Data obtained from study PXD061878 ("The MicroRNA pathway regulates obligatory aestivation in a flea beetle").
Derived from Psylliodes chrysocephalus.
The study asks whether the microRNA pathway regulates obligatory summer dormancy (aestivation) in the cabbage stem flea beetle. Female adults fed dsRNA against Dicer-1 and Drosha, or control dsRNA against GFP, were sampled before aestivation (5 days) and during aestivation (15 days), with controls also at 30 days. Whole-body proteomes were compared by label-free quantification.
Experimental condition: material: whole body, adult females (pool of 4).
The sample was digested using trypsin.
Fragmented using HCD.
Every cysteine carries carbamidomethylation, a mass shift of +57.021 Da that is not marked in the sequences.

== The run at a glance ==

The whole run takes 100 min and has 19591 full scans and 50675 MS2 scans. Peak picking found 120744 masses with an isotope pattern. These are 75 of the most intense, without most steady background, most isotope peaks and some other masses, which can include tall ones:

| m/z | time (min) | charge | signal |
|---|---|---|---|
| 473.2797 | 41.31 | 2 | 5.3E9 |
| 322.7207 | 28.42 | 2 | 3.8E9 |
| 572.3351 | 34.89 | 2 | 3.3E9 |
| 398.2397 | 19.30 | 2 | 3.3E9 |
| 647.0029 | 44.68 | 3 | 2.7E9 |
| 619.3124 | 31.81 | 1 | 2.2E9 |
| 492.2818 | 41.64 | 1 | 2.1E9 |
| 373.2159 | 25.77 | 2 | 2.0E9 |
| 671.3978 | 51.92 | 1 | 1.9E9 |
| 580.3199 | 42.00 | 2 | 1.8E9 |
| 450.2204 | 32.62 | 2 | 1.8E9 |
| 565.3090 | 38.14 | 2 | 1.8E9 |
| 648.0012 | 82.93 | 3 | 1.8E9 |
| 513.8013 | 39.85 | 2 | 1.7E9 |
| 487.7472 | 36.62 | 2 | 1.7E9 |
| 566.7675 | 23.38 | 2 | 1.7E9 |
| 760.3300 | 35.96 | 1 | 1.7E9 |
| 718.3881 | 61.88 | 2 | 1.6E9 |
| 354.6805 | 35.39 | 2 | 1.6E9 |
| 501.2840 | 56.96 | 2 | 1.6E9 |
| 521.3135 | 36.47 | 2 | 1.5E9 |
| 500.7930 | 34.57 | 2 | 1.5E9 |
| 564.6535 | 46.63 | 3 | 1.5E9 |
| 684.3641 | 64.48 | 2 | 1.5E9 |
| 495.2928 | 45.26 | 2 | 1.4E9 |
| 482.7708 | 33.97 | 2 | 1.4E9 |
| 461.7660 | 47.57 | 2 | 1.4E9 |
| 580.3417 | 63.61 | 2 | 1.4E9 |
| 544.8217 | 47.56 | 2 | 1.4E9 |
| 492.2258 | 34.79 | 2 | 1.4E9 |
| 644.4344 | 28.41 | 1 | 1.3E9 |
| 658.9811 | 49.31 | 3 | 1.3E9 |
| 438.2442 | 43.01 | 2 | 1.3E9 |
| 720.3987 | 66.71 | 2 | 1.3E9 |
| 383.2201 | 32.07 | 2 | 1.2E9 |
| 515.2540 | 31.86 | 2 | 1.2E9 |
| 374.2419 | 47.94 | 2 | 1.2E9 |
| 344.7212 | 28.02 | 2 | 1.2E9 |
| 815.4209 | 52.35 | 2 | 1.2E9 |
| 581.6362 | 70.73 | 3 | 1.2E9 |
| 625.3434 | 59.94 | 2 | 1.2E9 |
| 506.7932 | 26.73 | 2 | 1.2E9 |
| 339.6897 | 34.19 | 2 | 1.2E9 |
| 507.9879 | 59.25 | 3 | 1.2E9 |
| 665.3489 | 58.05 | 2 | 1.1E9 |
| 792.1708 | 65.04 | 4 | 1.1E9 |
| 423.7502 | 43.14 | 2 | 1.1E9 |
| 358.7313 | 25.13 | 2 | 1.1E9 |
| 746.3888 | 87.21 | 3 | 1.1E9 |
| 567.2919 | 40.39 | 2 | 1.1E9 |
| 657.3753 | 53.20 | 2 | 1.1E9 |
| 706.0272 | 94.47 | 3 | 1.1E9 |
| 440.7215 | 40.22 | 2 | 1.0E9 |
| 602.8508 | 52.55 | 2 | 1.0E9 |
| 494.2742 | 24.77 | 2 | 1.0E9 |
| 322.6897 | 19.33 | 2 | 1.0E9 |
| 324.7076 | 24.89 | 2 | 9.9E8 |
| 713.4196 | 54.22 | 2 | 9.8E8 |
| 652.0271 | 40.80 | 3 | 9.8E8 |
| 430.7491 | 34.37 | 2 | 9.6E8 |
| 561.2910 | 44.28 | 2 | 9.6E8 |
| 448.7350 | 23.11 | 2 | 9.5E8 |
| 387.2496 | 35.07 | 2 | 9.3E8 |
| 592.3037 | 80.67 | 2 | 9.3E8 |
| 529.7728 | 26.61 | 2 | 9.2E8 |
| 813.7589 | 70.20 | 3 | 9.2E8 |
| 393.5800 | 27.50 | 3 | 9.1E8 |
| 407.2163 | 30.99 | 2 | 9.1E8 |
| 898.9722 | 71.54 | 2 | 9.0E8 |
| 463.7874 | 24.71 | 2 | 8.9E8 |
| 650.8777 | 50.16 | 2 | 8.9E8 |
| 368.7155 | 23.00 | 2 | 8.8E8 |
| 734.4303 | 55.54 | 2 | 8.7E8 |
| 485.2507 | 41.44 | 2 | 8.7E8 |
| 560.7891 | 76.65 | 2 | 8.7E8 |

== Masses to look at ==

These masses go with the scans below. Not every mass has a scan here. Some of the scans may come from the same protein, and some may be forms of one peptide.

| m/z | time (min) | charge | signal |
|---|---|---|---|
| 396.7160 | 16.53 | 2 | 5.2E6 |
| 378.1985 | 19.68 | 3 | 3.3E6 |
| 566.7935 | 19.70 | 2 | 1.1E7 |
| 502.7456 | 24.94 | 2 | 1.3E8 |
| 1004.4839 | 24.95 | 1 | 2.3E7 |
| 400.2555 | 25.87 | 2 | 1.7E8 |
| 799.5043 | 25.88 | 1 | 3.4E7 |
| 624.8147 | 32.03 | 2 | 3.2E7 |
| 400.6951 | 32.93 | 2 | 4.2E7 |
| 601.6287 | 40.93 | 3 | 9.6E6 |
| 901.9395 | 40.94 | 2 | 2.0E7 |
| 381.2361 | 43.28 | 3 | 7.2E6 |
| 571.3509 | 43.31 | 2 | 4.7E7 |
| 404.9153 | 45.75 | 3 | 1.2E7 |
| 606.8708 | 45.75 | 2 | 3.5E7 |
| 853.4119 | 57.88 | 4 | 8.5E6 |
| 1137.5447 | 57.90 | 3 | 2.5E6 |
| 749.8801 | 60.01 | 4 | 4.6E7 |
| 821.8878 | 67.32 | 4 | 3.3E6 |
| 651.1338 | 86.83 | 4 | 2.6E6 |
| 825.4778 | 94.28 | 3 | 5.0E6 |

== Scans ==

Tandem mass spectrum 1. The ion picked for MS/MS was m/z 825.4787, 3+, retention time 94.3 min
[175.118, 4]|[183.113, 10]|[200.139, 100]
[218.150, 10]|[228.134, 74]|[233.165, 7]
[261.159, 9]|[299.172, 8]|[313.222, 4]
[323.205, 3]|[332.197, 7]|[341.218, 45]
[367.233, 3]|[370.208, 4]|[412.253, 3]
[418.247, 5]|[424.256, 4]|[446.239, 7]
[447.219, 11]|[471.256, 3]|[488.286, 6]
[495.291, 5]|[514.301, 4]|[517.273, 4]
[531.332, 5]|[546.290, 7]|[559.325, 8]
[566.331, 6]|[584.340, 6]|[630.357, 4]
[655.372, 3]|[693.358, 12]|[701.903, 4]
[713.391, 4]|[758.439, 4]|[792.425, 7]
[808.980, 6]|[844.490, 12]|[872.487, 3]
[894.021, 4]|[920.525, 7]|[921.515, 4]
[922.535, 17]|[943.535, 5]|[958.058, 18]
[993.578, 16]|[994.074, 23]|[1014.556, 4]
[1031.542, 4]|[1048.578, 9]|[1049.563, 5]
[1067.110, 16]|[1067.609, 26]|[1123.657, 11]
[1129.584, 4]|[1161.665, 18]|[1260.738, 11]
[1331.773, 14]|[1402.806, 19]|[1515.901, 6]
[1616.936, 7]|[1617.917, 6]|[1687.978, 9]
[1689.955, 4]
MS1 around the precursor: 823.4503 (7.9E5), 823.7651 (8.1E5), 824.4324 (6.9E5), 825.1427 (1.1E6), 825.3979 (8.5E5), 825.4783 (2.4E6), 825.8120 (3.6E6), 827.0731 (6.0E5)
Candidates, best first:
1. NILFAAGVATLAAVIQKVFVNDAK picked at isotope +1	very high
Protein: Mitochondrial cytochrome c oxidase subunit VIc/VIIs domain-containing protein (PSYICH_LOCUS12543, A0A9P0D9A0)
Ion assignments:
[175.118, 4] = none|[183.113, 10] = none|[200.139, 100] = a2+
[218.150, 10] = y2+|[228.134, 74] = b2+|[233.165, 7] = int LF-CO
[261.159, 9] = int LF|[299.172, 8] = int AAGV|[313.222, 4] = a3+
[323.205, 3] = b3-H2O+|[332.197, 7] = int LFA|[341.218, 45] = b3+
[367.233, 3] = none|[370.208, 4] = none|[412.253, 3] = int AVIQ
[418.247, 5] = none|[424.256, 4] = none|[446.239, 7] = none
[447.219, 11] = y4+|[471.256, 3] = b4-NH3+|[488.286, 6] = b4+
[495.291, 5] = none|[514.301, 4] = none|[517.273, 4] = none
[531.332, 5] = a5+|[546.290, 7] = y5+|[559.325, 8] = b5+
[566.331, 6] = none|[584.340, 6] = none|[630.357, 4] = b6+
[655.372, 3] = none|[693.358, 12] = y6+|[701.903, 4] = y13++
[713.391, 4] = none|[758.439, 4] = y14++|[792.425, 7] = y7+
[808.980, 6] = y15++|[844.490, 12] = y16++|[872.487, 3] = none
[894.021, 4] = y17++|[920.525, 7] = y8+|[921.515, 4] = none
[922.535, 17] = y18++|[943.535, 5] = none|[958.058, 18] = y19++
[993.578, 16] = y20++|[994.074, 23] = y20++ iso1|[1014.556, 4] = none
[1031.542, 4] = y9-NH3+|[1048.578, 9] = y9+|[1049.563, 5] = none
[1067.110, 16] = y21++|[1067.609, 26] = y21++ iso1|[1123.657, 11] = y22++
[1129.584, 4] = none|[1161.665, 18] = y10+|[1260.738, 11] = y11+
[1331.773, 14] = y12+|[1402.806, 19] = y13+|[1515.901, 6] = y14+
[1616.936, 7] = y15+|[1617.917, 6] = none|[1687.978, 9] = y16+
[1689.955, 4] = none

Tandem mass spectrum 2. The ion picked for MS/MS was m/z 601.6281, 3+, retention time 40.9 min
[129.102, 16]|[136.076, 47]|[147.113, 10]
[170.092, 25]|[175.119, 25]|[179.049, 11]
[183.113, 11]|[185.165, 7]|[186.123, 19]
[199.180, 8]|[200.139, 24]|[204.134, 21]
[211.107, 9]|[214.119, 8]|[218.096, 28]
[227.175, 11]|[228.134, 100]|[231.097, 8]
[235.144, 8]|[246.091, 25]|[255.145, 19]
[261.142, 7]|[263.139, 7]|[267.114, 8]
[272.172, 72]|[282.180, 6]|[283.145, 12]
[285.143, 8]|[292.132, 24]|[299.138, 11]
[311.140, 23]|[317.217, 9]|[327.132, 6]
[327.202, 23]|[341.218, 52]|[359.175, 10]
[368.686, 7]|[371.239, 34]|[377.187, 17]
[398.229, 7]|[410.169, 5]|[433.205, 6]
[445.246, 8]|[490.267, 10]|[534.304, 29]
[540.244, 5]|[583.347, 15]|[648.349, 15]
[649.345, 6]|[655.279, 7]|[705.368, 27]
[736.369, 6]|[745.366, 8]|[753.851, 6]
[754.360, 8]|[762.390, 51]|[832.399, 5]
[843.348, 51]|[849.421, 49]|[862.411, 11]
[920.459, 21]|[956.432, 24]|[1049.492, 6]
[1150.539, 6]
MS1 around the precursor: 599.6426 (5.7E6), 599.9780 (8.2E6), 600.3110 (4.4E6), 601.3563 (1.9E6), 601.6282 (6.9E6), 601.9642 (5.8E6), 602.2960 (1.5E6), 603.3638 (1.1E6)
Candidates, best first:
1. INVYYTEASGGNYVPR	very high
Protein: Tubulin beta chain (PSYICH_LOCUS1766, A0A9P0CFZ7)
Ion assignments:
[129.102, 16] = none|[136.076, 47] = imm Y|[147.113, 10] = none
[170.092, 25] = none|[175.119, 25] = y1+|[179.049, 11] = none
[183.113, 11] = none|[185.165, 7] = none|[186.123, 19] = y3++
[199.180, 8] = none|[200.139, 24] = a2+|[204.134, 21] = none
[211.107, 9] = b2-NH3+|[214.119, 8] = int NV|[218.096, 28] = none
[227.175, 11] = none|[228.134, 100] = b2+|[231.097, 8] = int TE
[235.144, 8] = int VY-CO|[246.091, 25] = none|[255.145, 19] = y2-NH3+
[261.142, 7] = none|[263.139, 7] = int VY|[267.114, 8] = none
[272.172, 72] = y2+|[282.180, 6] = none|[283.145, 12] = none
[285.143, 8] = none|[292.132, 24] = none|[299.138, 11] = int YY-CO
[311.140, 23] = none|[317.217, 9] = none|[327.132, 6] = int YY
[327.202, 23] = b3+|[341.218, 52] = none|[359.175, 10] = none
[368.686, 7] = none|[371.239, 34] = y3+|[377.187, 17] = none
[398.229, 7] = none|[410.169, 5] = none|[433.205, 6] = none
[445.246, 8] = none|[490.267, 10] = b4+|[534.304, 29] = y4+
[540.244, 5] = int NVYY|[583.347, 15] = none|[648.349, 15] = y5+
[649.345, 6] = none|[655.279, 7] = none|[705.368, 27] = y6+
[736.369, 6] = b6-H2O+|[745.366, 8] = y7-NH3+|[753.851, 6] = none
[754.360, 8] = none|[762.390, 51] = y7+|[832.399, 5] = y8-NH3+
[843.348, 51] = none|[849.421, 49] = y8+|[862.411, 11] = none
[920.459, 21] = y9+|[956.432, 24] = none|[1049.492, 6] = y10+
[1150.539, 6] = y11+

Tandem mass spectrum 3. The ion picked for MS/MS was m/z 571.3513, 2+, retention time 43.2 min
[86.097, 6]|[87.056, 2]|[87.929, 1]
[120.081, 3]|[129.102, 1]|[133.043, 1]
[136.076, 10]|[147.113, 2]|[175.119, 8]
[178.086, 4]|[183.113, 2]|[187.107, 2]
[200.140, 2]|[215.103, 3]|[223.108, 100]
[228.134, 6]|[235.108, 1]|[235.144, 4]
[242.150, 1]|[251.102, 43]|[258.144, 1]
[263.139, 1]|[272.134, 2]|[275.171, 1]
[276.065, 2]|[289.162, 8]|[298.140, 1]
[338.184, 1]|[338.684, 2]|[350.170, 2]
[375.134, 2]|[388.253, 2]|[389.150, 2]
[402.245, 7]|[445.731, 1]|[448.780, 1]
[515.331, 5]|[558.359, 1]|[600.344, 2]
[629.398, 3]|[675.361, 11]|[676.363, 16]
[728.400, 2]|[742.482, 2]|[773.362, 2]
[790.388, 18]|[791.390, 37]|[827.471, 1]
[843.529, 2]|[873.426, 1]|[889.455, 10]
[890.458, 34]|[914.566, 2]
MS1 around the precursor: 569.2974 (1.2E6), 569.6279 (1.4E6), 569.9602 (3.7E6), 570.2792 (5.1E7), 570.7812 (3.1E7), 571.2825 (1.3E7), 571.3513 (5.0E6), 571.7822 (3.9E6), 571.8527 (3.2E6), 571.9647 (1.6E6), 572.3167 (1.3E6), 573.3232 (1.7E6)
Candidates, best first:
1. AGVATLAAVIQK	high
Protein: Mitochondrial cytochrome c oxidase subunit VIc/VIIs domain-containing protein (PSYICH_LOCUS12543, A0A9P0D9A0)
Ion assignments:
[86.097, 6] = imm L/I|[87.056, 2] = none|[87.929, 1] = none
[120.081, 3] = none|[129.102, 1] = y1-H2O+|[133.043, 1] = none
[136.076, 10] = none|[147.113, 2] = y1+|[175.119, 8] = none
[178.086, 4] = none|[183.113, 2] = none|[187.107, 2] = none
[200.140, 2] = a3+|[215.103, 3] = none|[223.108, 100] = none
[228.134, 6] = b3+|[235.108, 1] = none|[235.144, 4] = none
[242.150, 1] = none|[251.102, 43] = none|[258.144, 1] = y2-NH3+
[263.139, 1] = none|[272.134, 2] = none|[275.171, 1] = y2+
[276.065, 2] = none|[289.162, 8] = none|[298.140, 1] = none
[338.184, 1] = none|[338.684, 2] = none|[350.170, 2] = none
[375.134, 2] = none|[388.253, 2] = y3+|[389.150, 2] = none
[402.245, 7] = none|[445.731, 1] = none|[448.780, 1] = y9-H2O++
[515.331, 5] = none|[558.359, 1] = y5+|[600.344, 2] = none
[629.398, 3] = y6+|[675.361, 11] = none|[676.363, 16] = none
[728.400, 2] = none|[742.482, 2] = y7+|[773.362, 2] = none
[790.388, 18] = none|[791.390, 37] = none|[827.471, 1] = none
[843.529, 2] = y8+|[873.426, 1] = none|[889.455, 10] = none
[890.458, 34] = none|[914.566, 2] = y9+

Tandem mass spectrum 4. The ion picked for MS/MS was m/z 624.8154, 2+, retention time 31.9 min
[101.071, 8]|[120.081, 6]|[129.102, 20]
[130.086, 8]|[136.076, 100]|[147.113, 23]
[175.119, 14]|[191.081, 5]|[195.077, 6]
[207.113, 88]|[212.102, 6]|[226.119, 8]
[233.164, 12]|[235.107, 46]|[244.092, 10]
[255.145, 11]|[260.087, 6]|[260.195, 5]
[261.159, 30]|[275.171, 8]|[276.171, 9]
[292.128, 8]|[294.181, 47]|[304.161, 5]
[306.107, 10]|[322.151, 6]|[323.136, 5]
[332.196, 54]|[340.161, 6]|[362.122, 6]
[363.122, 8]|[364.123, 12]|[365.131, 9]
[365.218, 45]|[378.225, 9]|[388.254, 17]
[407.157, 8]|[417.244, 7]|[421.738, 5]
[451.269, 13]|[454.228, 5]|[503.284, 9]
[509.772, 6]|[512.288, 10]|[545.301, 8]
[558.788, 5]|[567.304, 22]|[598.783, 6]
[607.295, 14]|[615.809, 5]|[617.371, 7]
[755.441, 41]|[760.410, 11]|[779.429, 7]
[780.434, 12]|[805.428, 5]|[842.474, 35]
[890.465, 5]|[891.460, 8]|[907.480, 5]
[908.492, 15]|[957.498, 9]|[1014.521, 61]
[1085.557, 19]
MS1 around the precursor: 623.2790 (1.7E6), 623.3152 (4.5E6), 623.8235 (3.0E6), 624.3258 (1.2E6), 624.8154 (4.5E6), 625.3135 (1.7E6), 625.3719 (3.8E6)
Candidates, best first:
1. YAGDSPLQLER	very high
Protein: Tubulin beta chain (PSYICH_LOCUS1766, A0A9P0CFZ7)
Ion assignments:
[101.071, 8] = imm Q|[120.081, 6] = none|[129.102, 20] = none
[130.086, 8] = none|[136.076, 100] = imm Y|[147.113, 23] = none
[175.119, 14] = y1+|[191.081, 5] = none|[195.077, 6] = none
[207.113, 88] = a2+|[212.102, 6] = none|[226.119, 8] = none
[233.164, 12] = none|[235.107, 46] = b2+|[244.092, 10] = int AGD
[255.145, 11] = none|[260.087, 6] = int GDS|[260.195, 5] = none
[261.159, 30] = none|[275.171, 8] = none|[276.171, 9] = none
[292.128, 8] = b3+|[294.181, 47] = none|[304.161, 5] = y2+
[306.107, 10] = none|[322.151, 6] = none|[323.136, 5] = none
[332.196, 54] = none|[340.161, 6] = none|[362.122, 6] = none
[363.122, 8] = none|[364.123, 12] = none|[365.131, 9] = none
[365.218, 45] = none|[378.225, 9] = y6++|[388.254, 17] = none
[407.157, 8] = b4+|[417.244, 7] = y3+|[421.738, 5] = y7++
[451.269, 13] = none|[454.228, 5] = none|[503.284, 9] = none
[509.772, 6] = none|[512.288, 10] = none|[545.301, 8] = y4+
[558.788, 5] = none|[567.304, 22] = none|[598.783, 6] = none
[607.295, 14] = none|[615.809, 5] = precursor-H2O++|[617.371, 7] = none
[755.441, 41] = y6+|[760.410, 11] = none|[779.429, 7] = none
[780.434, 12] = none|[805.428, 5] = none|[842.474, 35] = y7+
[890.465, 5] = none|[891.460, 8] = none|[907.480, 5] = none
[908.492, 15] = none|[957.498, 9] = y8+|[1014.521, 61] = y9+
[1085.557, 19] = y10+

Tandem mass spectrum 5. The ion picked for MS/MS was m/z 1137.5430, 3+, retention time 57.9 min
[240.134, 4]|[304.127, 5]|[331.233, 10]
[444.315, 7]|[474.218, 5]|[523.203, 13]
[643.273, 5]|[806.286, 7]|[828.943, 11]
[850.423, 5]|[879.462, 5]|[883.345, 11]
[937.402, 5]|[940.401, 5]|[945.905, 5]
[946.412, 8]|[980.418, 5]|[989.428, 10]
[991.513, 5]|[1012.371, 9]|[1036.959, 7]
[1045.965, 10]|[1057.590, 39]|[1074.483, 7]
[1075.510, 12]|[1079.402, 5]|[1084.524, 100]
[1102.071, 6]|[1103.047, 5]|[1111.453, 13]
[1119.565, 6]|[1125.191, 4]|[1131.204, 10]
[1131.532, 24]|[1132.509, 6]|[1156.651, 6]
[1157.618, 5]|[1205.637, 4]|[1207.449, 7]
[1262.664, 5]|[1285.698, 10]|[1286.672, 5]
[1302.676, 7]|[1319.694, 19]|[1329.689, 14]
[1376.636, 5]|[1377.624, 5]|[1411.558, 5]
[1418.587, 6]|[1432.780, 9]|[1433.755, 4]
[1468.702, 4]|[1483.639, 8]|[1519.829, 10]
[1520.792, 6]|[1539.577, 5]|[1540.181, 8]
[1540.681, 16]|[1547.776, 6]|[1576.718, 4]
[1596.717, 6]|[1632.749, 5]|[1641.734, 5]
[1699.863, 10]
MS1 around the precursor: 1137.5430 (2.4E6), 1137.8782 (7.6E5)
Candidates, best first:
1. KESEGCDCLQGFQLTHSLGGGTGSGMGTLLIAK picked at isotope +1	very high
Protein: Tubulin beta chain (PSYICH_LOCUS1766, A0A9P0CFZ7)
Ion assignments:
[240.134, 4] = b2-H2O+|[304.127, 5] = none|[331.233, 10] = y3+
[444.315, 7] = y4+|[474.218, 5] = b4+|[523.203, 13] = none
[643.273, 5] = none|[806.286, 7] = b7+|[828.943, 11] = y18++
[850.423, 5] = none|[879.462, 5] = y19++|[883.345, 11] = none
[937.402, 5] = b16-NH3++|[940.401, 5] = none|[945.905, 5] = b16++
[946.412, 8] = b16++ iso1|[980.418, 5] = b17-H2O++|[989.428, 10] = b17++
[991.513, 5] = y21-NH3++|[1012.371, 9] = none|[1036.959, 7] = b18-H2O++
[1045.965, 10] = b18++|[1057.590, 39] = none|[1074.483, 7] = b19++
[1075.510, 12] = none|[1079.402, 5] = b9+|[1084.524, 100] = none
[1102.071, 6] = y23++|[1103.047, 5] = none|[1111.453, 13] = none
[1119.565, 6] = none|[1125.191, 4] = none|[1131.204, 10] = precursor-H2O+++
[1131.532, 24] = precursor-NH3+++|[1132.509, 6] = none|[1156.651, 6] = none
[1157.618, 5] = y24-NH3++|[1205.637, 4] = y13+|[1207.449, 7] = b10+
[1262.664, 5] = y14+|[1285.698, 10] = none|[1286.672, 5] = none
[1302.676, 7] = y26++|[1319.694, 19] = y15+|[1329.689, 14] = none
[1376.636, 5] = none|[1377.624, 5] = none|[1411.558, 5] = b12+
[1418.587, 6] = b28-NH3++|[1432.780, 9] = y16+|[1433.755, 4] = none
[1468.702, 4] = y29++|[1483.639, 8] = b29++|[1519.829, 10] = y17+
[1520.792, 6] = none|[1539.577, 5] = none|[1540.181, 8] = b30++
[1540.681, 16] = b30++ iso1|[1547.776, 6] = none|[1576.718, 4] = y31++
[1596.717, 6] = b31++|[1632.749, 5] = y32-NH3++|[1641.734, 5] = none
[1699.863, 10] = none

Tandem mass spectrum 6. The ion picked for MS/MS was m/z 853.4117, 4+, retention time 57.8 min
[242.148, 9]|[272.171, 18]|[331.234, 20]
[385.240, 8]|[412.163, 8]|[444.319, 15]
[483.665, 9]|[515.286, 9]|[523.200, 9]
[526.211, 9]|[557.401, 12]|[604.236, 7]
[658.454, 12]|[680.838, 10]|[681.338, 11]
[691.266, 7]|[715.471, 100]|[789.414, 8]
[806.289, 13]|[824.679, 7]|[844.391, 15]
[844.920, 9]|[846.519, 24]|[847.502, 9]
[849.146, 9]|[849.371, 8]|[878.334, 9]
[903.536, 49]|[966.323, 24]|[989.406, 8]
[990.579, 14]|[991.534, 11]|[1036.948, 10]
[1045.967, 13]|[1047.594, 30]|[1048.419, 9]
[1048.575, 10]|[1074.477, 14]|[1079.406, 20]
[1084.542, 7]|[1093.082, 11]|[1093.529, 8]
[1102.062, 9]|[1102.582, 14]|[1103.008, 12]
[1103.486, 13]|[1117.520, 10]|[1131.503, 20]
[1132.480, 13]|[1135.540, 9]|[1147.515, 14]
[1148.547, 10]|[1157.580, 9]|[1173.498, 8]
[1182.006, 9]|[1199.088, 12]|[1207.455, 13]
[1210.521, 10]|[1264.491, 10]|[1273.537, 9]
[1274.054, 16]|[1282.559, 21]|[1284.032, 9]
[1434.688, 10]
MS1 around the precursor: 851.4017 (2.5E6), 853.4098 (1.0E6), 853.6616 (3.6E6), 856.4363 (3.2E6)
Candidates, best first:
1. KESEGCDCLQGFQLTHSLGGGTGSGMGTLLIAK picked at isotope +1	very high
Protein: Tubulin beta chain (PSYICH_LOCUS1766, A0A9P0CFZ7)
Ion assignments:
[242.148, 9] = int LQ|[272.171, 18] = none|[331.234, 20] = y3+
[385.240, 8] = none|[412.163, 8] = none|[444.319, 15] = y4+
[483.665, 9] = b8++|[515.286, 9] = y11-H2O++|[523.200, 9] = none
[526.211, 9] = none|[557.401, 12] = y5+|[604.236, 7] = b10++
[658.454, 12] = y6+|[680.838, 10] = none|[681.338, 11] = none
[691.266, 7] = b6+|[715.471, 100] = y7+|[789.414, 8] = none
[806.289, 13] = b7+|[824.679, 7] = none|[844.391, 15] = none
[844.920, 9] = none|[846.519, 24] = y8+|[847.502, 9] = none
[849.146, 9] = none|[849.371, 8] = none|[878.334, 9] = none
[903.536, 49] = y9+|[966.323, 24] = b8+|[989.406, 8] = b17++
[990.579, 14] = y10+|[991.534, 11] = y21-NH3++|[1036.948, 10] = b18-H2O++
[1045.967, 13] = b18++|[1047.594, 30] = y11+|[1048.419, 9] = none
[1048.575, 10] = none|[1074.477, 14] = b19++|[1079.406, 20] = b9+
[1084.542, 7] = none|[1093.082, 11] = y23-H2O++|[1093.529, 8] = none
[1102.062, 9] = y23++|[1102.582, 14] = none|[1103.008, 12] = b20++
[1103.486, 13] = none|[1117.520, 10] = none|[1131.503, 20] = b21++
[1132.480, 13] = none|[1135.540, 9] = none|[1147.515, 14] = none
[1148.547, 10] = none|[1157.580, 9] = y24-NH3++|[1173.498, 8] = b22-NH3++
[1182.006, 9] = b22++|[1199.088, 12] = none|[1207.455, 13] = b10+
[1210.521, 10] = b23++|[1264.491, 10] = b11+|[1273.537, 9] = b25-H2O++
[1274.054, 16] = b25-NH3++|[1282.559, 21] = b25++|[1284.032, 9] = none
[1434.688, 10] = none

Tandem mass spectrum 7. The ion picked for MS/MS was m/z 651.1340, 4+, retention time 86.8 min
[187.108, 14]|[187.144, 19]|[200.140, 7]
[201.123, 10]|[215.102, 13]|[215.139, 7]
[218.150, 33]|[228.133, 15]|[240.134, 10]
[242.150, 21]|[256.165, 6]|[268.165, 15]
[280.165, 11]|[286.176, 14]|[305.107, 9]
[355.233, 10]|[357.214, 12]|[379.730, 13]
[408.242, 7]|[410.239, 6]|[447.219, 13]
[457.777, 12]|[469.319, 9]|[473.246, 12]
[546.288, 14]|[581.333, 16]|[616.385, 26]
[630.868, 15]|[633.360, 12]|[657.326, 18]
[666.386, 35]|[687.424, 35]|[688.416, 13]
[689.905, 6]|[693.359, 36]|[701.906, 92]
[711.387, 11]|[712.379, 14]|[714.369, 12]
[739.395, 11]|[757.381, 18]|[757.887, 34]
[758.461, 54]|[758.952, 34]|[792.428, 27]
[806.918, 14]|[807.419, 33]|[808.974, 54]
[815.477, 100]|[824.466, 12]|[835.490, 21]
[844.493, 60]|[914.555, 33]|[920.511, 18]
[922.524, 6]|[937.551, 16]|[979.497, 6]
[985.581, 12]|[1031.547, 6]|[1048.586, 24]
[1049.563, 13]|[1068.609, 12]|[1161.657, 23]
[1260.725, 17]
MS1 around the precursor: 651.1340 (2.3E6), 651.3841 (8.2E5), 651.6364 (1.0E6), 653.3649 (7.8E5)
Candidates, best first:
1. KNILFAAGVATLAAVIQKVFVNDAK	very high
Protein: Mitochondrial cytochrome c oxidase subunit VIc/VIIs domain-containing protein (PSYICH_LOCUS12543, A0A9P0D9A0)
Ion assignments:
[187.108, 14] = none|[187.144, 19] = int TL-CO|[200.140, 7] = y2-H2O+
[201.123, 10] = y2-NH3+|[215.102, 13] = none|[215.139, 7] = int TL
[218.150, 33] = y2+|[228.133, 15] = int NI|[240.134, 10] = none
[242.150, 21] = int IQ|[256.165, 6] = int LAA|[268.165, 15] = int ATL-H2O
[280.165, 11] = none|[286.176, 14] = int ATL|[305.107, 9] = none
[355.233, 10] = int LAAV|[357.214, 12] = int ATLA|[379.730, 13] = b7++
[408.242, 7] = b8++|[410.239, 6] = none|[447.219, 13] = y4+
[457.777, 12] = b9++|[469.319, 9] = b4+|[473.246, 12] = none
[546.288, 14] = y5+|[581.333, 16] = y10++|[616.385, 26] = b5+
[630.868, 15] = y11++|[633.360, 12] = none|[657.326, 18] = none
[666.386, 35] = y12++|[687.424, 35] = b6+|[688.416, 13] = none
[689.905, 6] = none|[693.359, 36] = y6+|[701.906, 92] = y13++
[711.387, 11] = none|[712.379, 14] = none|[714.369, 12] = none
[739.395, 11] = none|[757.381, 18] = none|[757.887, 34] = none
[758.461, 54] = b7+|[758.952, 34] = none|[792.428, 27] = y7+
[806.918, 14] = none|[807.419, 33] = none|[808.974, 54] = y15++
[815.477, 100] = b8+|[824.466, 12] = none|[835.490, 21] = y16-H2O++
[844.493, 60] = y16++|[914.555, 33] = b9+|[920.511, 18] = y8+
[922.524, 6] = y18++|[937.551, 16] = none|[979.497, 6] = none
[985.581, 12] = b10+|[1031.547, 6] = y9-NH3+|[1048.586, 24] = y9+
[1049.563, 13] = none|[1068.609, 12] = b11-H2O+|[1161.657, 23] = y10+
[1260.725, 17] = y11+

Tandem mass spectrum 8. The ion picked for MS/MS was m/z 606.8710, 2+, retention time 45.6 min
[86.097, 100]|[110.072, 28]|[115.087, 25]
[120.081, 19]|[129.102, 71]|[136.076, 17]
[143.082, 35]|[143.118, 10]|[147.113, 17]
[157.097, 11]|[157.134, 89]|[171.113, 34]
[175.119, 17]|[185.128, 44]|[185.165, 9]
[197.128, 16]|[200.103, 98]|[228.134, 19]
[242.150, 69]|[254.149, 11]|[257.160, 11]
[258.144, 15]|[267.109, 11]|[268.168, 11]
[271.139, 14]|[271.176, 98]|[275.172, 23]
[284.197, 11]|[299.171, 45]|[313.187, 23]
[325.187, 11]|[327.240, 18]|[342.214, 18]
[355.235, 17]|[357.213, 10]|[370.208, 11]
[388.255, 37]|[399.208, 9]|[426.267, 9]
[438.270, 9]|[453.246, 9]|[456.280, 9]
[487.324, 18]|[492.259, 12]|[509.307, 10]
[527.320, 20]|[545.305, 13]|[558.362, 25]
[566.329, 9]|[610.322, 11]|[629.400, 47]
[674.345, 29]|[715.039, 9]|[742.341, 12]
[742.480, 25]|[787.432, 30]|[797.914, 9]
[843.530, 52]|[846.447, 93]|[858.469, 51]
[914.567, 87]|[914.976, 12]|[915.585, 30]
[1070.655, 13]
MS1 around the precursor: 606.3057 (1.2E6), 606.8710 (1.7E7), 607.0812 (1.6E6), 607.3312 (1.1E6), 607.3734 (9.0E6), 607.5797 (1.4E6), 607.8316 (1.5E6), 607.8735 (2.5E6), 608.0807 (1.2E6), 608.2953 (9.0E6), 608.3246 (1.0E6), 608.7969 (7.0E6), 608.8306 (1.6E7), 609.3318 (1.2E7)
Relative to scan 3, this peptide measures about 71.04 Da heavier. The peaks in common include scan 3's y1+, y2+, y3+, y5+, y6+, y7+, y8+ and y9+. Moved by the same mass: that scan's b3+ to 299.171 (b4+ here).
Candidates, best first:
1. AAGVATLAAVIQK	very high
Protein: Mitochondrial cytochrome c oxidase subunit VIc/VIIs domain-containing protein (PSYICH_LOCUS12543, A0A9P0D9A0)
Ion assignments:
[86.097, 100] = imm L/I|[110.072, 28] = none|[115.087, 25] = a2+
[120.081, 19] = none|[129.102, 71] = y1-H2O+|[136.076, 17] = none
[143.082, 35] = b2+|[143.118, 10] = none|[147.113, 17] = y1+
[157.097, 11] = none|[157.134, 89] = none|[171.113, 34] = none
[175.119, 17] = none|[185.128, 44] = none|[185.165, 9] = none
[197.128, 16] = none|[200.103, 98] = b3+|[228.134, 19] = int AGV
[242.150, 69] = int AAV|[254.149, 11] = none|[257.160, 11] = y2-H2O+
[258.144, 15] = y2-NH3+|[267.109, 11] = none|[268.168, 11] = none
[271.139, 14] = none|[271.176, 98] = a4+|[275.172, 23] = y2+
[284.197, 11] = int AVI|[299.171, 45] = b4+|[313.187, 23] = none
[325.187, 11] = none|[327.240, 18] = none|[342.214, 18] = a5+
[355.235, 17] = int LAAV|[357.213, 10] = int ATLA|[370.208, 11] = b5+
[388.255, 37] = y3+|[399.208, 9] = none|[426.267, 9] = none
[438.270, 9] = none|[453.246, 9] = b6-H2O+|[456.280, 9] = none
[487.324, 18] = y4+|[492.259, 12] = none|[509.307, 10] = none
[527.320, 20] = y11-NH3++|[545.305, 13] = none|[558.362, 25] = y5+
[566.329, 9] = b7-H2O+|[610.322, 11] = none|[629.400, 47] = y6+
[674.345, 29] = none|[715.039, 9] = none|[742.341, 12] = none
[742.480, 25] = y7+|[787.432, 30] = none|[797.914, 9] = none
[843.530, 52] = y8+|[846.447, 93] = none|[858.469, 51] = none
[914.567, 87] = y9+|[914.976, 12] = none|[915.585, 30] = none
[1070.655, 13] = y11+

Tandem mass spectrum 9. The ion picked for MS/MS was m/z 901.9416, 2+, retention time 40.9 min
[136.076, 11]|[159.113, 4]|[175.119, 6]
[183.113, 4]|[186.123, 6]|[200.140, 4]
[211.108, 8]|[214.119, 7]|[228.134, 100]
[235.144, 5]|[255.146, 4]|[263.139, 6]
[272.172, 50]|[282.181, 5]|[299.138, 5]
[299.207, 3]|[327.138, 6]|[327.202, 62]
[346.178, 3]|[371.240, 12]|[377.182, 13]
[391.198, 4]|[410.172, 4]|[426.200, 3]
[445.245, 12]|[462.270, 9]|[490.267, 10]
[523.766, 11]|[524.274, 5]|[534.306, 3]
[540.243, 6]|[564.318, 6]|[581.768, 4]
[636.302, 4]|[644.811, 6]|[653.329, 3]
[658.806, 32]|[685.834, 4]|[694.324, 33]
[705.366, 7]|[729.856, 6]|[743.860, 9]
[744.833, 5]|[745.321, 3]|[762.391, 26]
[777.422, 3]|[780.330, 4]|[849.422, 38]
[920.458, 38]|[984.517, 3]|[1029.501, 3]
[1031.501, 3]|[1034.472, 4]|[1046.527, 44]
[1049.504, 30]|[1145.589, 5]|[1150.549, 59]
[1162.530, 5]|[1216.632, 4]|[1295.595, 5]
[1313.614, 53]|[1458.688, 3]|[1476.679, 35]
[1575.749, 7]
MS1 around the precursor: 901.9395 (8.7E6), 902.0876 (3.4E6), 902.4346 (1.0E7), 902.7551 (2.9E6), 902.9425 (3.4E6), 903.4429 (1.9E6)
Same neutral mass as scan 2, at another charge and at about the same time. The peaks in common include scan 2's y3+, y4+, y6+, y7+, y8+, y9+, y10+ and y11+.
Candidates, best first:
1. INVYYTEASGGNYVPR	very high
Protein: Tubulin beta chain (PSYICH_LOCUS1766, A0A9P0CFZ7)
Ion assignments:
[136.076, 11] = imm Y|[159.113, 4] = none|[175.119, 6] = y1+
[183.113, 4] = none|[186.123, 6] = int NV-CO|[200.140, 4] = a2+
[211.108, 8] = b2-NH3+|[214.119, 7] = int NV|[228.134, 100] = b2+
[235.144, 5] = int VY-CO|[255.146, 4] = y2-NH3+|[263.139, 6] = int VY
[272.172, 50] = y2+|[282.181, 5] = none|[299.138, 5] = none
[299.207, 3] = a3+|[327.138, 6] = none|[327.202, 62] = b3+
[346.178, 3] = none|[371.240, 12] = y3+|[377.182, 13] = int NVY
[391.198, 4] = none|[410.172, 4] = none|[426.200, 3] = int VYY
[445.245, 12] = none|[462.270, 9] = a4+|[490.267, 10] = b4+
[523.766, 11] = none|[524.274, 5] = none|[534.306, 3] = y4+
[540.243, 6] = int NVYY|[564.318, 6] = none|[581.768, 4] = none
[636.302, 4] = b5-NH3+|[644.811, 6] = none|[653.329, 3] = b5+
[658.806, 32] = none|[685.834, 4] = none|[694.324, 33] = none
[705.366, 7] = y6+|[729.856, 6] = none|[743.860, 9] = none
[744.833, 5] = none|[745.321, 3] = none|[762.391, 26] = y7+
[777.422, 3] = none|[780.330, 4] = none|[849.422, 38] = y8+
[920.458, 38] = y9+|[984.517, 3] = none|[1029.501, 3] = none
[1031.501, 3] = none|[1034.472, 4] = none|[1046.527, 44] = none
[1049.504, 30] = y10+|[1145.589, 5] = none|[1150.549, 59] = y11+
[1162.530, 5] = none|[1216.632, 4] = none|[1295.595, 5] = y12-H2O+
[1313.614, 53] = y12+|[1458.688, 3] = none|[1476.679, 35] = y13+
[1575.749, 7] = y14+

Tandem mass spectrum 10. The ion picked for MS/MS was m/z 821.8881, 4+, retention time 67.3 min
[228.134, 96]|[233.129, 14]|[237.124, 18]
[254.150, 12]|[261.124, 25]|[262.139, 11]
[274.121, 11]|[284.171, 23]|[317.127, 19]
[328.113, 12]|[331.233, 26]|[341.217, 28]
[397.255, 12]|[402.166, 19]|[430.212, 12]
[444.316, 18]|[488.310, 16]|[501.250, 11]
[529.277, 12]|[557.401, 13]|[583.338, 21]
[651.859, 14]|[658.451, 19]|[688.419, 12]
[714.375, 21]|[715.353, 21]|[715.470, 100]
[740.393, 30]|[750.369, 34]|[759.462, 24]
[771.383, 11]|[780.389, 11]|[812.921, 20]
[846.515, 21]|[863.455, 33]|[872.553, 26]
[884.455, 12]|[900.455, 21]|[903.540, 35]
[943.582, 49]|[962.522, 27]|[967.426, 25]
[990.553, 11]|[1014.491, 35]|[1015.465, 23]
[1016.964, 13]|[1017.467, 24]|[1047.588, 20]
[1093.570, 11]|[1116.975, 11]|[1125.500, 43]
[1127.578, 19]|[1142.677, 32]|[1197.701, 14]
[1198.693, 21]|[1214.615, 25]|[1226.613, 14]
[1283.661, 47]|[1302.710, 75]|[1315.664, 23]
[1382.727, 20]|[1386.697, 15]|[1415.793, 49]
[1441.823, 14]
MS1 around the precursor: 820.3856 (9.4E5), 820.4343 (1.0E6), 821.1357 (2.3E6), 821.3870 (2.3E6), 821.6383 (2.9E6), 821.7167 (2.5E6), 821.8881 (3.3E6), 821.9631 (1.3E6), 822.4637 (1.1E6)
Candidates, best first:
1. ESEGCDCLQGFQLTHSLGGGTGSGMGTLLIAK picked at isotope +3	high
Protein: Tubulin beta chain (PSYICH_LOCUS1766, A0A9P0CFZ7)
Ion assignments:
[228.134, 96] = none|[233.129, 14] = none|[237.124, 18] = none
[254.150, 12] = none|[261.124, 25] = none|[262.139, 11] = none
[274.121, 11] = none|[284.171, 23] = none|[317.127, 19] = none
[328.113, 12] = b3-H2O+|[331.233, 26] = y3+|[341.217, 28] = none
[397.255, 12] = none|[402.166, 19] = none|[430.212, 12] = none
[444.316, 18] = y4+|[488.310, 16] = none|[501.250, 11] = none
[529.277, 12] = none|[557.401, 13] = y5+|[583.338, 21] = none
[651.859, 14] = none|[658.451, 19] = y6+|[688.419, 12] = none
[714.375, 21] = none|[715.353, 21] = none|[715.470, 100] = y7+
[740.393, 30] = none|[750.369, 34] = none|[759.462, 24] = none
[771.383, 11] = none|[780.389, 11] = none|[812.921, 20] = none
[846.515, 21] = y8+|[863.455, 33] = none|[872.553, 26] = none
[884.455, 12] = none|[900.455, 21] = none|[903.540, 35] = y9+
[943.582, 49] = none|[962.522, 27] = none|[967.426, 25] = none
[990.553, 11] = y10+|[1014.491, 35] = none|[1015.465, 23] = none
[1016.964, 13] = none|[1017.467, 24] = none|[1047.588, 20] = y11+
[1093.570, 11] = y23-NH3++|[1116.975, 11] = none|[1125.500, 43] = none
[1127.578, 19] = none|[1142.677, 32] = none|[1197.701, 14] = none
[1198.693, 21] = none|[1214.615, 25] = none|[1226.613, 14] = none
[1283.661, 47] = none|[1302.710, 75] = none|[1315.664, 23] = none
[1382.727, 20] = none|[1386.697, 15] = none|[1415.793, 49] = none
[1441.823, 14] = none

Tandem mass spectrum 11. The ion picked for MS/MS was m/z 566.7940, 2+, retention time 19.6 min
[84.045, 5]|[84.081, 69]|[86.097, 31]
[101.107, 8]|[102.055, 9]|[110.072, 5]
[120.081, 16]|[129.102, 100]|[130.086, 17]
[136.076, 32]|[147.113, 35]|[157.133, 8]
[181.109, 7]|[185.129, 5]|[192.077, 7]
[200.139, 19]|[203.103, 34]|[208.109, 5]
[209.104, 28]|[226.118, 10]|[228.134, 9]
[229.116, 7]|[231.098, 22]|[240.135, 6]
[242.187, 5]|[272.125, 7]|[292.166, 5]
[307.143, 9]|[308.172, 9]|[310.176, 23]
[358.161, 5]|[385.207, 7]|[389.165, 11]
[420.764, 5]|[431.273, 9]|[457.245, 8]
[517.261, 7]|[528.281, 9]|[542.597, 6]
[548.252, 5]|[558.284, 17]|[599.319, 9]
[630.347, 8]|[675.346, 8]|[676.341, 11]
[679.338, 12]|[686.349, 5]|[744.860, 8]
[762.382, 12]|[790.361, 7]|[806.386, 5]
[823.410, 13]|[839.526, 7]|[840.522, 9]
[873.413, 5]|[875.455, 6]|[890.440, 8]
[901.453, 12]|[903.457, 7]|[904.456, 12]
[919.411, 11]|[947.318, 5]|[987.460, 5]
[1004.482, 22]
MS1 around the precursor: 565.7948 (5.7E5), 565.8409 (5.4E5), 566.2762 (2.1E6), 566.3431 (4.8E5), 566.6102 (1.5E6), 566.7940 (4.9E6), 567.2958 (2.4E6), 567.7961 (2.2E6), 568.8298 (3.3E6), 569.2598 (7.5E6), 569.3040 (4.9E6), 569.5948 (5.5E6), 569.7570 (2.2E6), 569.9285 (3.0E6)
Candidates, best first:
1. KNQYAAFYK	very high
Protein: Mitochondrial cytochrome c oxidase subunit VIc/VIIs domain-containing protein (PSYICH_LOCUS12543, A0A9P0D9A0)
Ion assignments:
[84.045, 5] = imm Q-NH3|[84.081, 69] = imm K-NH3|[86.097, 31] = none
[101.107, 8] = a1+|[102.055, 9] = none|[110.072, 5] = none
[120.081, 16] = imm F|[129.102, 100] = y1-H2O+|[130.086, 17] = y1-NH3+
[136.076, 32] = imm Y|[147.113, 35] = y1+|[157.133, 8] = none
[181.109, 7] = none|[185.129, 5] = none|[192.077, 7] = none
[200.139, 19] = none|[203.103, 34] = none|[208.109, 5] = none
[209.104, 28] = none|[226.118, 10] = b2-NH3+|[228.134, 9] = none
[229.116, 7] = none|[231.098, 22] = none|[240.135, 6] = none
[242.187, 5] = none|[272.125, 7] = none|[292.166, 5] = y2-H2O+
[307.143, 9] = none|[308.172, 9] = none|[310.176, 23] = y2+
[358.161, 5] = none|[385.207, 7] = none|[389.165, 11] = none
[420.764, 5] = none|[431.273, 9] = none|[457.245, 8] = y3+
[517.261, 7] = none|[528.281, 9] = y4+|[542.597, 6] = none
[548.252, 5] = none|[558.284, 17] = precursor-NH3++|[599.319, 9] = y5+
[630.347, 8] = none|[675.346, 8] = none|[676.341, 11] = b6+
[679.338, 12] = none|[686.349, 5] = none|[744.860, 8] = none
[762.382, 12] = y6+|[790.361, 7] = none|[806.386, 5] = b7-NH3+
[823.410, 13] = b7+|[839.526, 7] = none|[840.522, 9] = none
[873.413, 5] = y7-NH3+|[875.455, 6] = none|[890.440, 8] = y7+
[901.453, 12] = none|[903.457, 7] = none|[904.456, 12] = none
[919.411, 11] = none|[947.318, 5] = none|[987.460, 5] = y8-NH3+
[1004.482, 22] = y8+

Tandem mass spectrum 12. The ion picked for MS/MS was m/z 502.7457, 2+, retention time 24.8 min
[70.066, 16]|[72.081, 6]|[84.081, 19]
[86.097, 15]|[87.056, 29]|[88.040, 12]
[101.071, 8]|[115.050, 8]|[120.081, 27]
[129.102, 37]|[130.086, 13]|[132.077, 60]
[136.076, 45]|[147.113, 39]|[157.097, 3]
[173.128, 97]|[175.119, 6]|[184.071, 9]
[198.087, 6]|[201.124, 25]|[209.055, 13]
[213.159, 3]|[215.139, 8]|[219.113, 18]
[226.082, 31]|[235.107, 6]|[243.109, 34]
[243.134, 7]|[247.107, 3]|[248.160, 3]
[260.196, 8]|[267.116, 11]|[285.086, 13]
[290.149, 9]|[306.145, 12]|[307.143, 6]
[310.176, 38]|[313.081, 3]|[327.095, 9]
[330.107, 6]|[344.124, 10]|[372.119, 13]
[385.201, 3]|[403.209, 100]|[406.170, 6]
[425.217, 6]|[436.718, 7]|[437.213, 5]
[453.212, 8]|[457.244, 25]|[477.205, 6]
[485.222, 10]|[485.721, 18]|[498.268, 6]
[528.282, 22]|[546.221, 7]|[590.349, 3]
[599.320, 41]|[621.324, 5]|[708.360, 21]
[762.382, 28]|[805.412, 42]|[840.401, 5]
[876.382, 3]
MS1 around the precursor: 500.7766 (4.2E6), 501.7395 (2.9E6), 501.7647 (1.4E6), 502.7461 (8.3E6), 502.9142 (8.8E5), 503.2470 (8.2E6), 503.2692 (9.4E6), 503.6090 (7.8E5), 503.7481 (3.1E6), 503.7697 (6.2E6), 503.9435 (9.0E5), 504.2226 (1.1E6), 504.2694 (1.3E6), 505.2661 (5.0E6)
Compared with scan 11, the neutral mass is about 128.10 Da lighter. The peaks in common include scan 11's y1+, y2+, y3+, y4+, y5+ and y6+.
Candidates, best first:
1. NQYAAFYK	very high
Protein: Mitochondrial cytochrome c oxidase subunit VIc/VIIs domain-containing protein (PSYICH_LOCUS12543, A0A9P0D9A0)
Ion assignments:
[70.066, 16] = none|[72.081, 6] = none|[84.081, 19] = imm K-NH3
[86.097, 15] = none|[87.056, 29] = a1+|[88.040, 12] = none
[101.071, 8] = imm Q|[115.050, 8] = none|[120.081, 27] = imm F
[129.102, 37] = y1-H2O+|[130.086, 13] = y1-NH3+|[132.077, 60] = none
[136.076, 45] = imm Y|[147.113, 39] = y1+|[157.097, 3] = none
[173.128, 97] = none|[175.119, 6] = none|[184.071, 9] = none
[198.087, 6] = none|[201.124, 25] = none|[209.055, 13] = none
[213.159, 3] = none|[215.139, 8] = none|[219.113, 18] = none
[226.082, 31] = b2-NH3+|[235.107, 6] = none|[243.109, 34] = b2+
[243.134, 7] = none|[247.107, 3] = none|[248.160, 3] = none
[260.196, 8] = none|[267.116, 11] = none|[285.086, 13] = none
[290.149, 9] = int AAF|[306.145, 12] = int YAA|[307.143, 6] = none
[310.176, 38] = y2+|[313.081, 3] = none|[327.095, 9] = none
[330.107, 6] = none|[344.124, 10] = none|[372.119, 13] = none
[385.201, 3] = none|[403.209, 100] = none|[406.170, 6] = b3+
[425.217, 6] = none|[436.718, 7] = none|[437.213, 5] = y7-NH3++
[453.212, 8] = int YAAF|[457.244, 25] = y3+|[477.205, 6] = b4+
[485.222, 10] = none|[485.721, 18] = none|[498.268, 6] = none
[528.282, 22] = y4+|[546.221, 7] = none|[590.349, 3] = none
[599.320, 41] = y5+|[621.324, 5] = none|[708.360, 21] = none
[762.382, 28] = y6+|[805.412, 42] = none|[840.401, 5] = none
[876.382, 3] = none

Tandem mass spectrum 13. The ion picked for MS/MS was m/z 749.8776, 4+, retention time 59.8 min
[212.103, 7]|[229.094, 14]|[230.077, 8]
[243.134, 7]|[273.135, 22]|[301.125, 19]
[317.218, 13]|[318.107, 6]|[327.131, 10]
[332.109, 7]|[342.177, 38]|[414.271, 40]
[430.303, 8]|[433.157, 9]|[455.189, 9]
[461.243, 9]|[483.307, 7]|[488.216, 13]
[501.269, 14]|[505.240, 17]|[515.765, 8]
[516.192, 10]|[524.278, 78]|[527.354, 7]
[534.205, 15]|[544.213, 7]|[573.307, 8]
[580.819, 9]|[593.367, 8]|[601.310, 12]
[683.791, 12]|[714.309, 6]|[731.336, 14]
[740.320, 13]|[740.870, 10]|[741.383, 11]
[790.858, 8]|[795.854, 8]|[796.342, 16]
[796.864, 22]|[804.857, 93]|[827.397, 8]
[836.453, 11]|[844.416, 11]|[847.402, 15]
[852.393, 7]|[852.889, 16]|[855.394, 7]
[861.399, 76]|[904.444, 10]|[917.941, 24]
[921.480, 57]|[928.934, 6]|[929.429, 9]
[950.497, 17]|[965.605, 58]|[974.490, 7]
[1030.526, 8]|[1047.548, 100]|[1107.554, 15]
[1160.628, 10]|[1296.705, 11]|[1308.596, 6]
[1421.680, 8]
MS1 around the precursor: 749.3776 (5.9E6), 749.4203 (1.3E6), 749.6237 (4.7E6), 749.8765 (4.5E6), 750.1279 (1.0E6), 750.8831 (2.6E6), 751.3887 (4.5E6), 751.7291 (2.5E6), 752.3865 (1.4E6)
Candidates, best first: no peptide assigned

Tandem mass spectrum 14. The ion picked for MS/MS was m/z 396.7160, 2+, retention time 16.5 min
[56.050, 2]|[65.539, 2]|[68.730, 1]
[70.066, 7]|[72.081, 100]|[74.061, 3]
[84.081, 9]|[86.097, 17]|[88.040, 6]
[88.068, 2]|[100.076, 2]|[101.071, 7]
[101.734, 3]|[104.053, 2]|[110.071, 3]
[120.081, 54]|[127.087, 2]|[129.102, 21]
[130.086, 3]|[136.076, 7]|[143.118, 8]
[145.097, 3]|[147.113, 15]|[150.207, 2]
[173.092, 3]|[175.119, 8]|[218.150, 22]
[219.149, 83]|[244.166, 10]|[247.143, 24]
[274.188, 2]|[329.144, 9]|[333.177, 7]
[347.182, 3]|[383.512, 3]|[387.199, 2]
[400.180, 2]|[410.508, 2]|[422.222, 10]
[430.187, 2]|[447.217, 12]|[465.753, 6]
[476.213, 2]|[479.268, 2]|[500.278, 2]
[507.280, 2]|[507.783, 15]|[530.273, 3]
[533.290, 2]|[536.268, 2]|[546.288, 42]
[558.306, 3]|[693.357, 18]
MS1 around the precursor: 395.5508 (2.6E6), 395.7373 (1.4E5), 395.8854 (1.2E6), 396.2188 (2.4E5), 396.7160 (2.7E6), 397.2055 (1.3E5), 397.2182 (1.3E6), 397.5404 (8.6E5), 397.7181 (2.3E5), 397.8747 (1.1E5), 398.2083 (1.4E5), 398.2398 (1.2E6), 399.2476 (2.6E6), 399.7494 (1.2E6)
Compared with scan 7, this peptide measures about 1809.09 Da lighter. Shared peaks include scan 7's y2+, y4+, y5+ and y6+.
Candidates, best first:
1. VFVNDAK	very high
Protein: Mitochondrial cytochrome c oxidase subunit VIc/VIIs domain-containing protein (PSYICH_LOCUS12543, A0A9P0D9A0)
Ion assignments:
[56.050, 2] = none|[65.539, 2] = none|[68.730, 1] = none
[70.066, 7] = none|[72.081, 100] = imm V|[74.061, 3] = none
[84.081, 9] = imm K-NH3|[86.097, 17] = none|[88.040, 6] = imm D
[88.068, 2] = none|[100.076, 2] = none|[101.071, 7] = none
[101.734, 3] = none|[104.053, 2] = none|[110.071, 3] = none
[120.081, 54] = imm F|[127.087, 2] = none|[129.102, 21] = y1-H2O+
[130.086, 3] = y1-NH3+|[136.076, 7] = none|[143.118, 8] = none
[145.097, 3] = none|[147.113, 15] = y1+|[150.207, 2] = none
[173.092, 3] = none|[175.119, 8] = none|[218.150, 22] = y2+
[219.149, 83] = a2+|[244.166, 10] = none|[247.143, 24] = b2+
[274.188, 2] = none|[329.144, 9] = int VND|[333.177, 7] = y3+
[347.182, 3] = y6++|[383.512, 3] = none|[387.199, 2] = none
[400.180, 2] = int VNDA|[410.508, 2] = none|[422.222, 10] = none
[430.187, 2] = none|[447.217, 12] = y4+|[465.753, 6] = none
[476.213, 2] = int FVND|[479.268, 2] = none|[500.278, 2] = none
[507.280, 2] = none|[507.783, 15] = none|[530.273, 3] = none
[533.290, 2] = none|[536.268, 2] = none|[546.288, 42] = y5+
[558.306, 3] = none|[693.357, 18] = y6+

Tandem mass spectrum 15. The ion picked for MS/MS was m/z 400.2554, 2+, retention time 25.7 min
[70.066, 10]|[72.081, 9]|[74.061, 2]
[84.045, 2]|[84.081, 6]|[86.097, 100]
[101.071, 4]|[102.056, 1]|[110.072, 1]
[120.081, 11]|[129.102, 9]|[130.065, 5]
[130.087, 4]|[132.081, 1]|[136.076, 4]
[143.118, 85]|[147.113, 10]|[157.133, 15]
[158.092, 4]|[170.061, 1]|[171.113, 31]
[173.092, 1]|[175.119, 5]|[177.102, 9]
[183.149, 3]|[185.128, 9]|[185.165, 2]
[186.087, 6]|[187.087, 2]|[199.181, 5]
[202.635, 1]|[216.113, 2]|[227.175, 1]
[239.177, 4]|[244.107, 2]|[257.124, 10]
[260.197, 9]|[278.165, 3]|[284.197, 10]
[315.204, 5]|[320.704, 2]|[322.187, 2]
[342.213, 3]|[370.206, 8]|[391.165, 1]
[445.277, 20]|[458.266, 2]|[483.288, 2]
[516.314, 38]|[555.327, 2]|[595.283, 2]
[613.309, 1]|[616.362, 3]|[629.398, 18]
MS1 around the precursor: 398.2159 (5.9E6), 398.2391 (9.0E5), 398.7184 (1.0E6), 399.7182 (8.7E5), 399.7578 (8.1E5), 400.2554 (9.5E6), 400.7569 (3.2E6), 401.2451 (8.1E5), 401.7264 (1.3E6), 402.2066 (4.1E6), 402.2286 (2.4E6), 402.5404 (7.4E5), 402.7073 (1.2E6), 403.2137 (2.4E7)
Candidates, best first:
1. GLLAGQIK	very high
Protein: Mitochondrial cytochrome c oxidase subunit VIc/VIIs domain-containing protein (PSYICH_LOCUS12543, A0A9P0D9A0)
Ion assignments:
[70.066, 10] = none|[72.081, 9] = none|[74.061, 2] = none
[84.045, 2] = imm Q-NH3|[84.081, 6] = imm K-NH3|[86.097, 100] = imm L/I
[101.071, 4] = imm Q|[102.056, 1] = none|[110.072, 1] = none
[120.081, 11] = none|[129.102, 9] = y1-H2O+|[130.065, 5] = none
[130.087, 4] = y1-NH3+|[132.081, 1] = none|[136.076, 4] = none
[143.118, 85] = a2+|[147.113, 10] = y1+|[157.133, 15] = int LA-CO
[158.092, 4] = int GQ-CO|[170.061, 1] = none|[171.113, 31] = b2+
[173.092, 1] = none|[175.119, 5] = none|[177.102, 9] = none
[183.149, 3] = none|[185.128, 9] = int LA|[185.165, 2] = none
[186.087, 6] = int GQ|[187.087, 2] = none|[199.181, 5] = int LL-CO
[202.635, 1] = none|[216.113, 2] = none|[227.175, 1] = int LL
[239.177, 4] = none|[244.107, 2] = none|[257.124, 10] = int AGQ
[260.197, 9] = y2+|[278.165, 3] = none|[284.197, 10] = b3+
[315.204, 5] = y6++|[320.704, 2] = none|[322.187, 2] = none
[342.213, 3] = none|[370.206, 8] = int LAGQ|[391.165, 1] = none
[445.277, 20] = y4+|[458.266, 2] = none|[483.288, 2] = none
[516.314, 38] = y5+|[555.327, 2] = none|[595.283, 2] = none
[613.309, 1] = none|[616.362, 3] = none|[629.398, 18] = y6+

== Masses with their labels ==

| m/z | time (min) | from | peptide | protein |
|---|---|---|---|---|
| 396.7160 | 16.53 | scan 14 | VFVNDAK | Mitochondrial cytochrome c oxidase subunit VIc/VIIs domain-containing protein (A0A9P0D9A0) |
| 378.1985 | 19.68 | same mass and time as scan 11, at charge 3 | KNQYAAFYK | Mitochondrial cytochrome c oxidase subunit VIc/VIIs domain-containing protein (A0A9P0D9A0) |
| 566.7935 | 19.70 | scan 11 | KNQYAAFYK | Mitochondrial cytochrome c oxidase subunit VIc/VIIs domain-containing protein (A0A9P0D9A0) |
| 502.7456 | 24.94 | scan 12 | NQYAAFYK | Mitochondrial cytochrome c oxidase subunit VIc/VIIs domain-containing protein (A0A9P0D9A0) |
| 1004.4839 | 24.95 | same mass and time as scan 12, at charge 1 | NQYAAFYK | Mitochondrial cytochrome c oxidase subunit VIc/VIIs domain-containing protein (A0A9P0D9A0) |
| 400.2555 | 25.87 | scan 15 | GLLAGQIK | Mitochondrial cytochrome c oxidase subunit VIc/VIIs domain-containing protein (A0A9P0D9A0) |
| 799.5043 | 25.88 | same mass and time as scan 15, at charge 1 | GLLAGQIK | Mitochondrial cytochrome c oxidase subunit VIc/VIIs domain-containing protein (A0A9P0D9A0) |
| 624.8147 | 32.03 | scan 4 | YAGDSPLQLER | Tubulin beta chain (A0A9P0CFZ7) |
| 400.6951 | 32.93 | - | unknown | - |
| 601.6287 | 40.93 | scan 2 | INVYYTEASGGNYVPR | Tubulin beta chain (A0A9P0CFZ7) |
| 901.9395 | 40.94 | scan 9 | INVYYTEASGGNYVPR | Tubulin beta chain (A0A9P0CFZ7) |
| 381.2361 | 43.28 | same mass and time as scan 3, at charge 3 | AGVATLAAVIQK | Mitochondrial cytochrome c oxidase subunit VIc/VIIs domain-containing protein (A0A9P0D9A0) |
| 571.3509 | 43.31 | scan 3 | AGVATLAAVIQK | Mitochondrial cytochrome c oxidase subunit VIc/VIIs domain-containing protein (A0A9P0D9A0) |
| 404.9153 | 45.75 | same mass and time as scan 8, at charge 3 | AAGVATLAAVIQK | Mitochondrial cytochrome c oxidase subunit VIc/VIIs domain-containing protein (A0A9P0D9A0) |
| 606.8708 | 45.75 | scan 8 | AAGVATLAAVIQK | Mitochondrial cytochrome c oxidase subunit VIc/VIIs domain-containing protein (A0A9P0D9A0) |
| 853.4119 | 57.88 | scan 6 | KESEGCDCLQGFQLTHSLGGGTGSGMGTLLIAK picked at isotope +1 | Tubulin beta chain (A0A9P0CFZ7) |
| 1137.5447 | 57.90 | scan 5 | KESEGCDCLQGFQLTHSLGGGTGSGMGTLLIAK picked at isotope +1 | Tubulin beta chain (A0A9P0CFZ7) |
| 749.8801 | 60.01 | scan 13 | unknown | - |
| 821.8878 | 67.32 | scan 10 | ESEGCDCLQGFQLTHSLGGGTGSGMGTLLIAK picked at isotope +3 | Tubulin beta chain (A0A9P0CFZ7) |
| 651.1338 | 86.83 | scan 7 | KNILFAAGVATLAAVIQKVFVNDAK | Mitochondrial cytochrome c oxidase subunit VIc/VIIs domain-containing protein (A0A9P0D9A0) |
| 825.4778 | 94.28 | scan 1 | NILFAAGVATLAAVIQKVFVNDAK picked at isotope +1 | Mitochondrial cytochrome c oxidase subunit VIc/VIIs domain-containing protein (A0A9P0D9A0) |

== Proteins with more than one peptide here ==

- Scans 1, 3, 7, 8, 11, 12, 14 and 15: 8 peptides of Mitochondrial cytochrome c oxidase subunit VIc/VIIs domain-containing protein (PSYICH_LOCUS12543, A0A9P0D9A0). These scans cover residues 16-57 of its 82 residues.
- Scans 2, 4, 5, 6, 9 and 10: 4 peptides of Tubulin beta chain (PSYICH_LOCUS1766, A0A9P0CFZ7). These scans cover residues 36-62 and 122-154 of its 449 residues.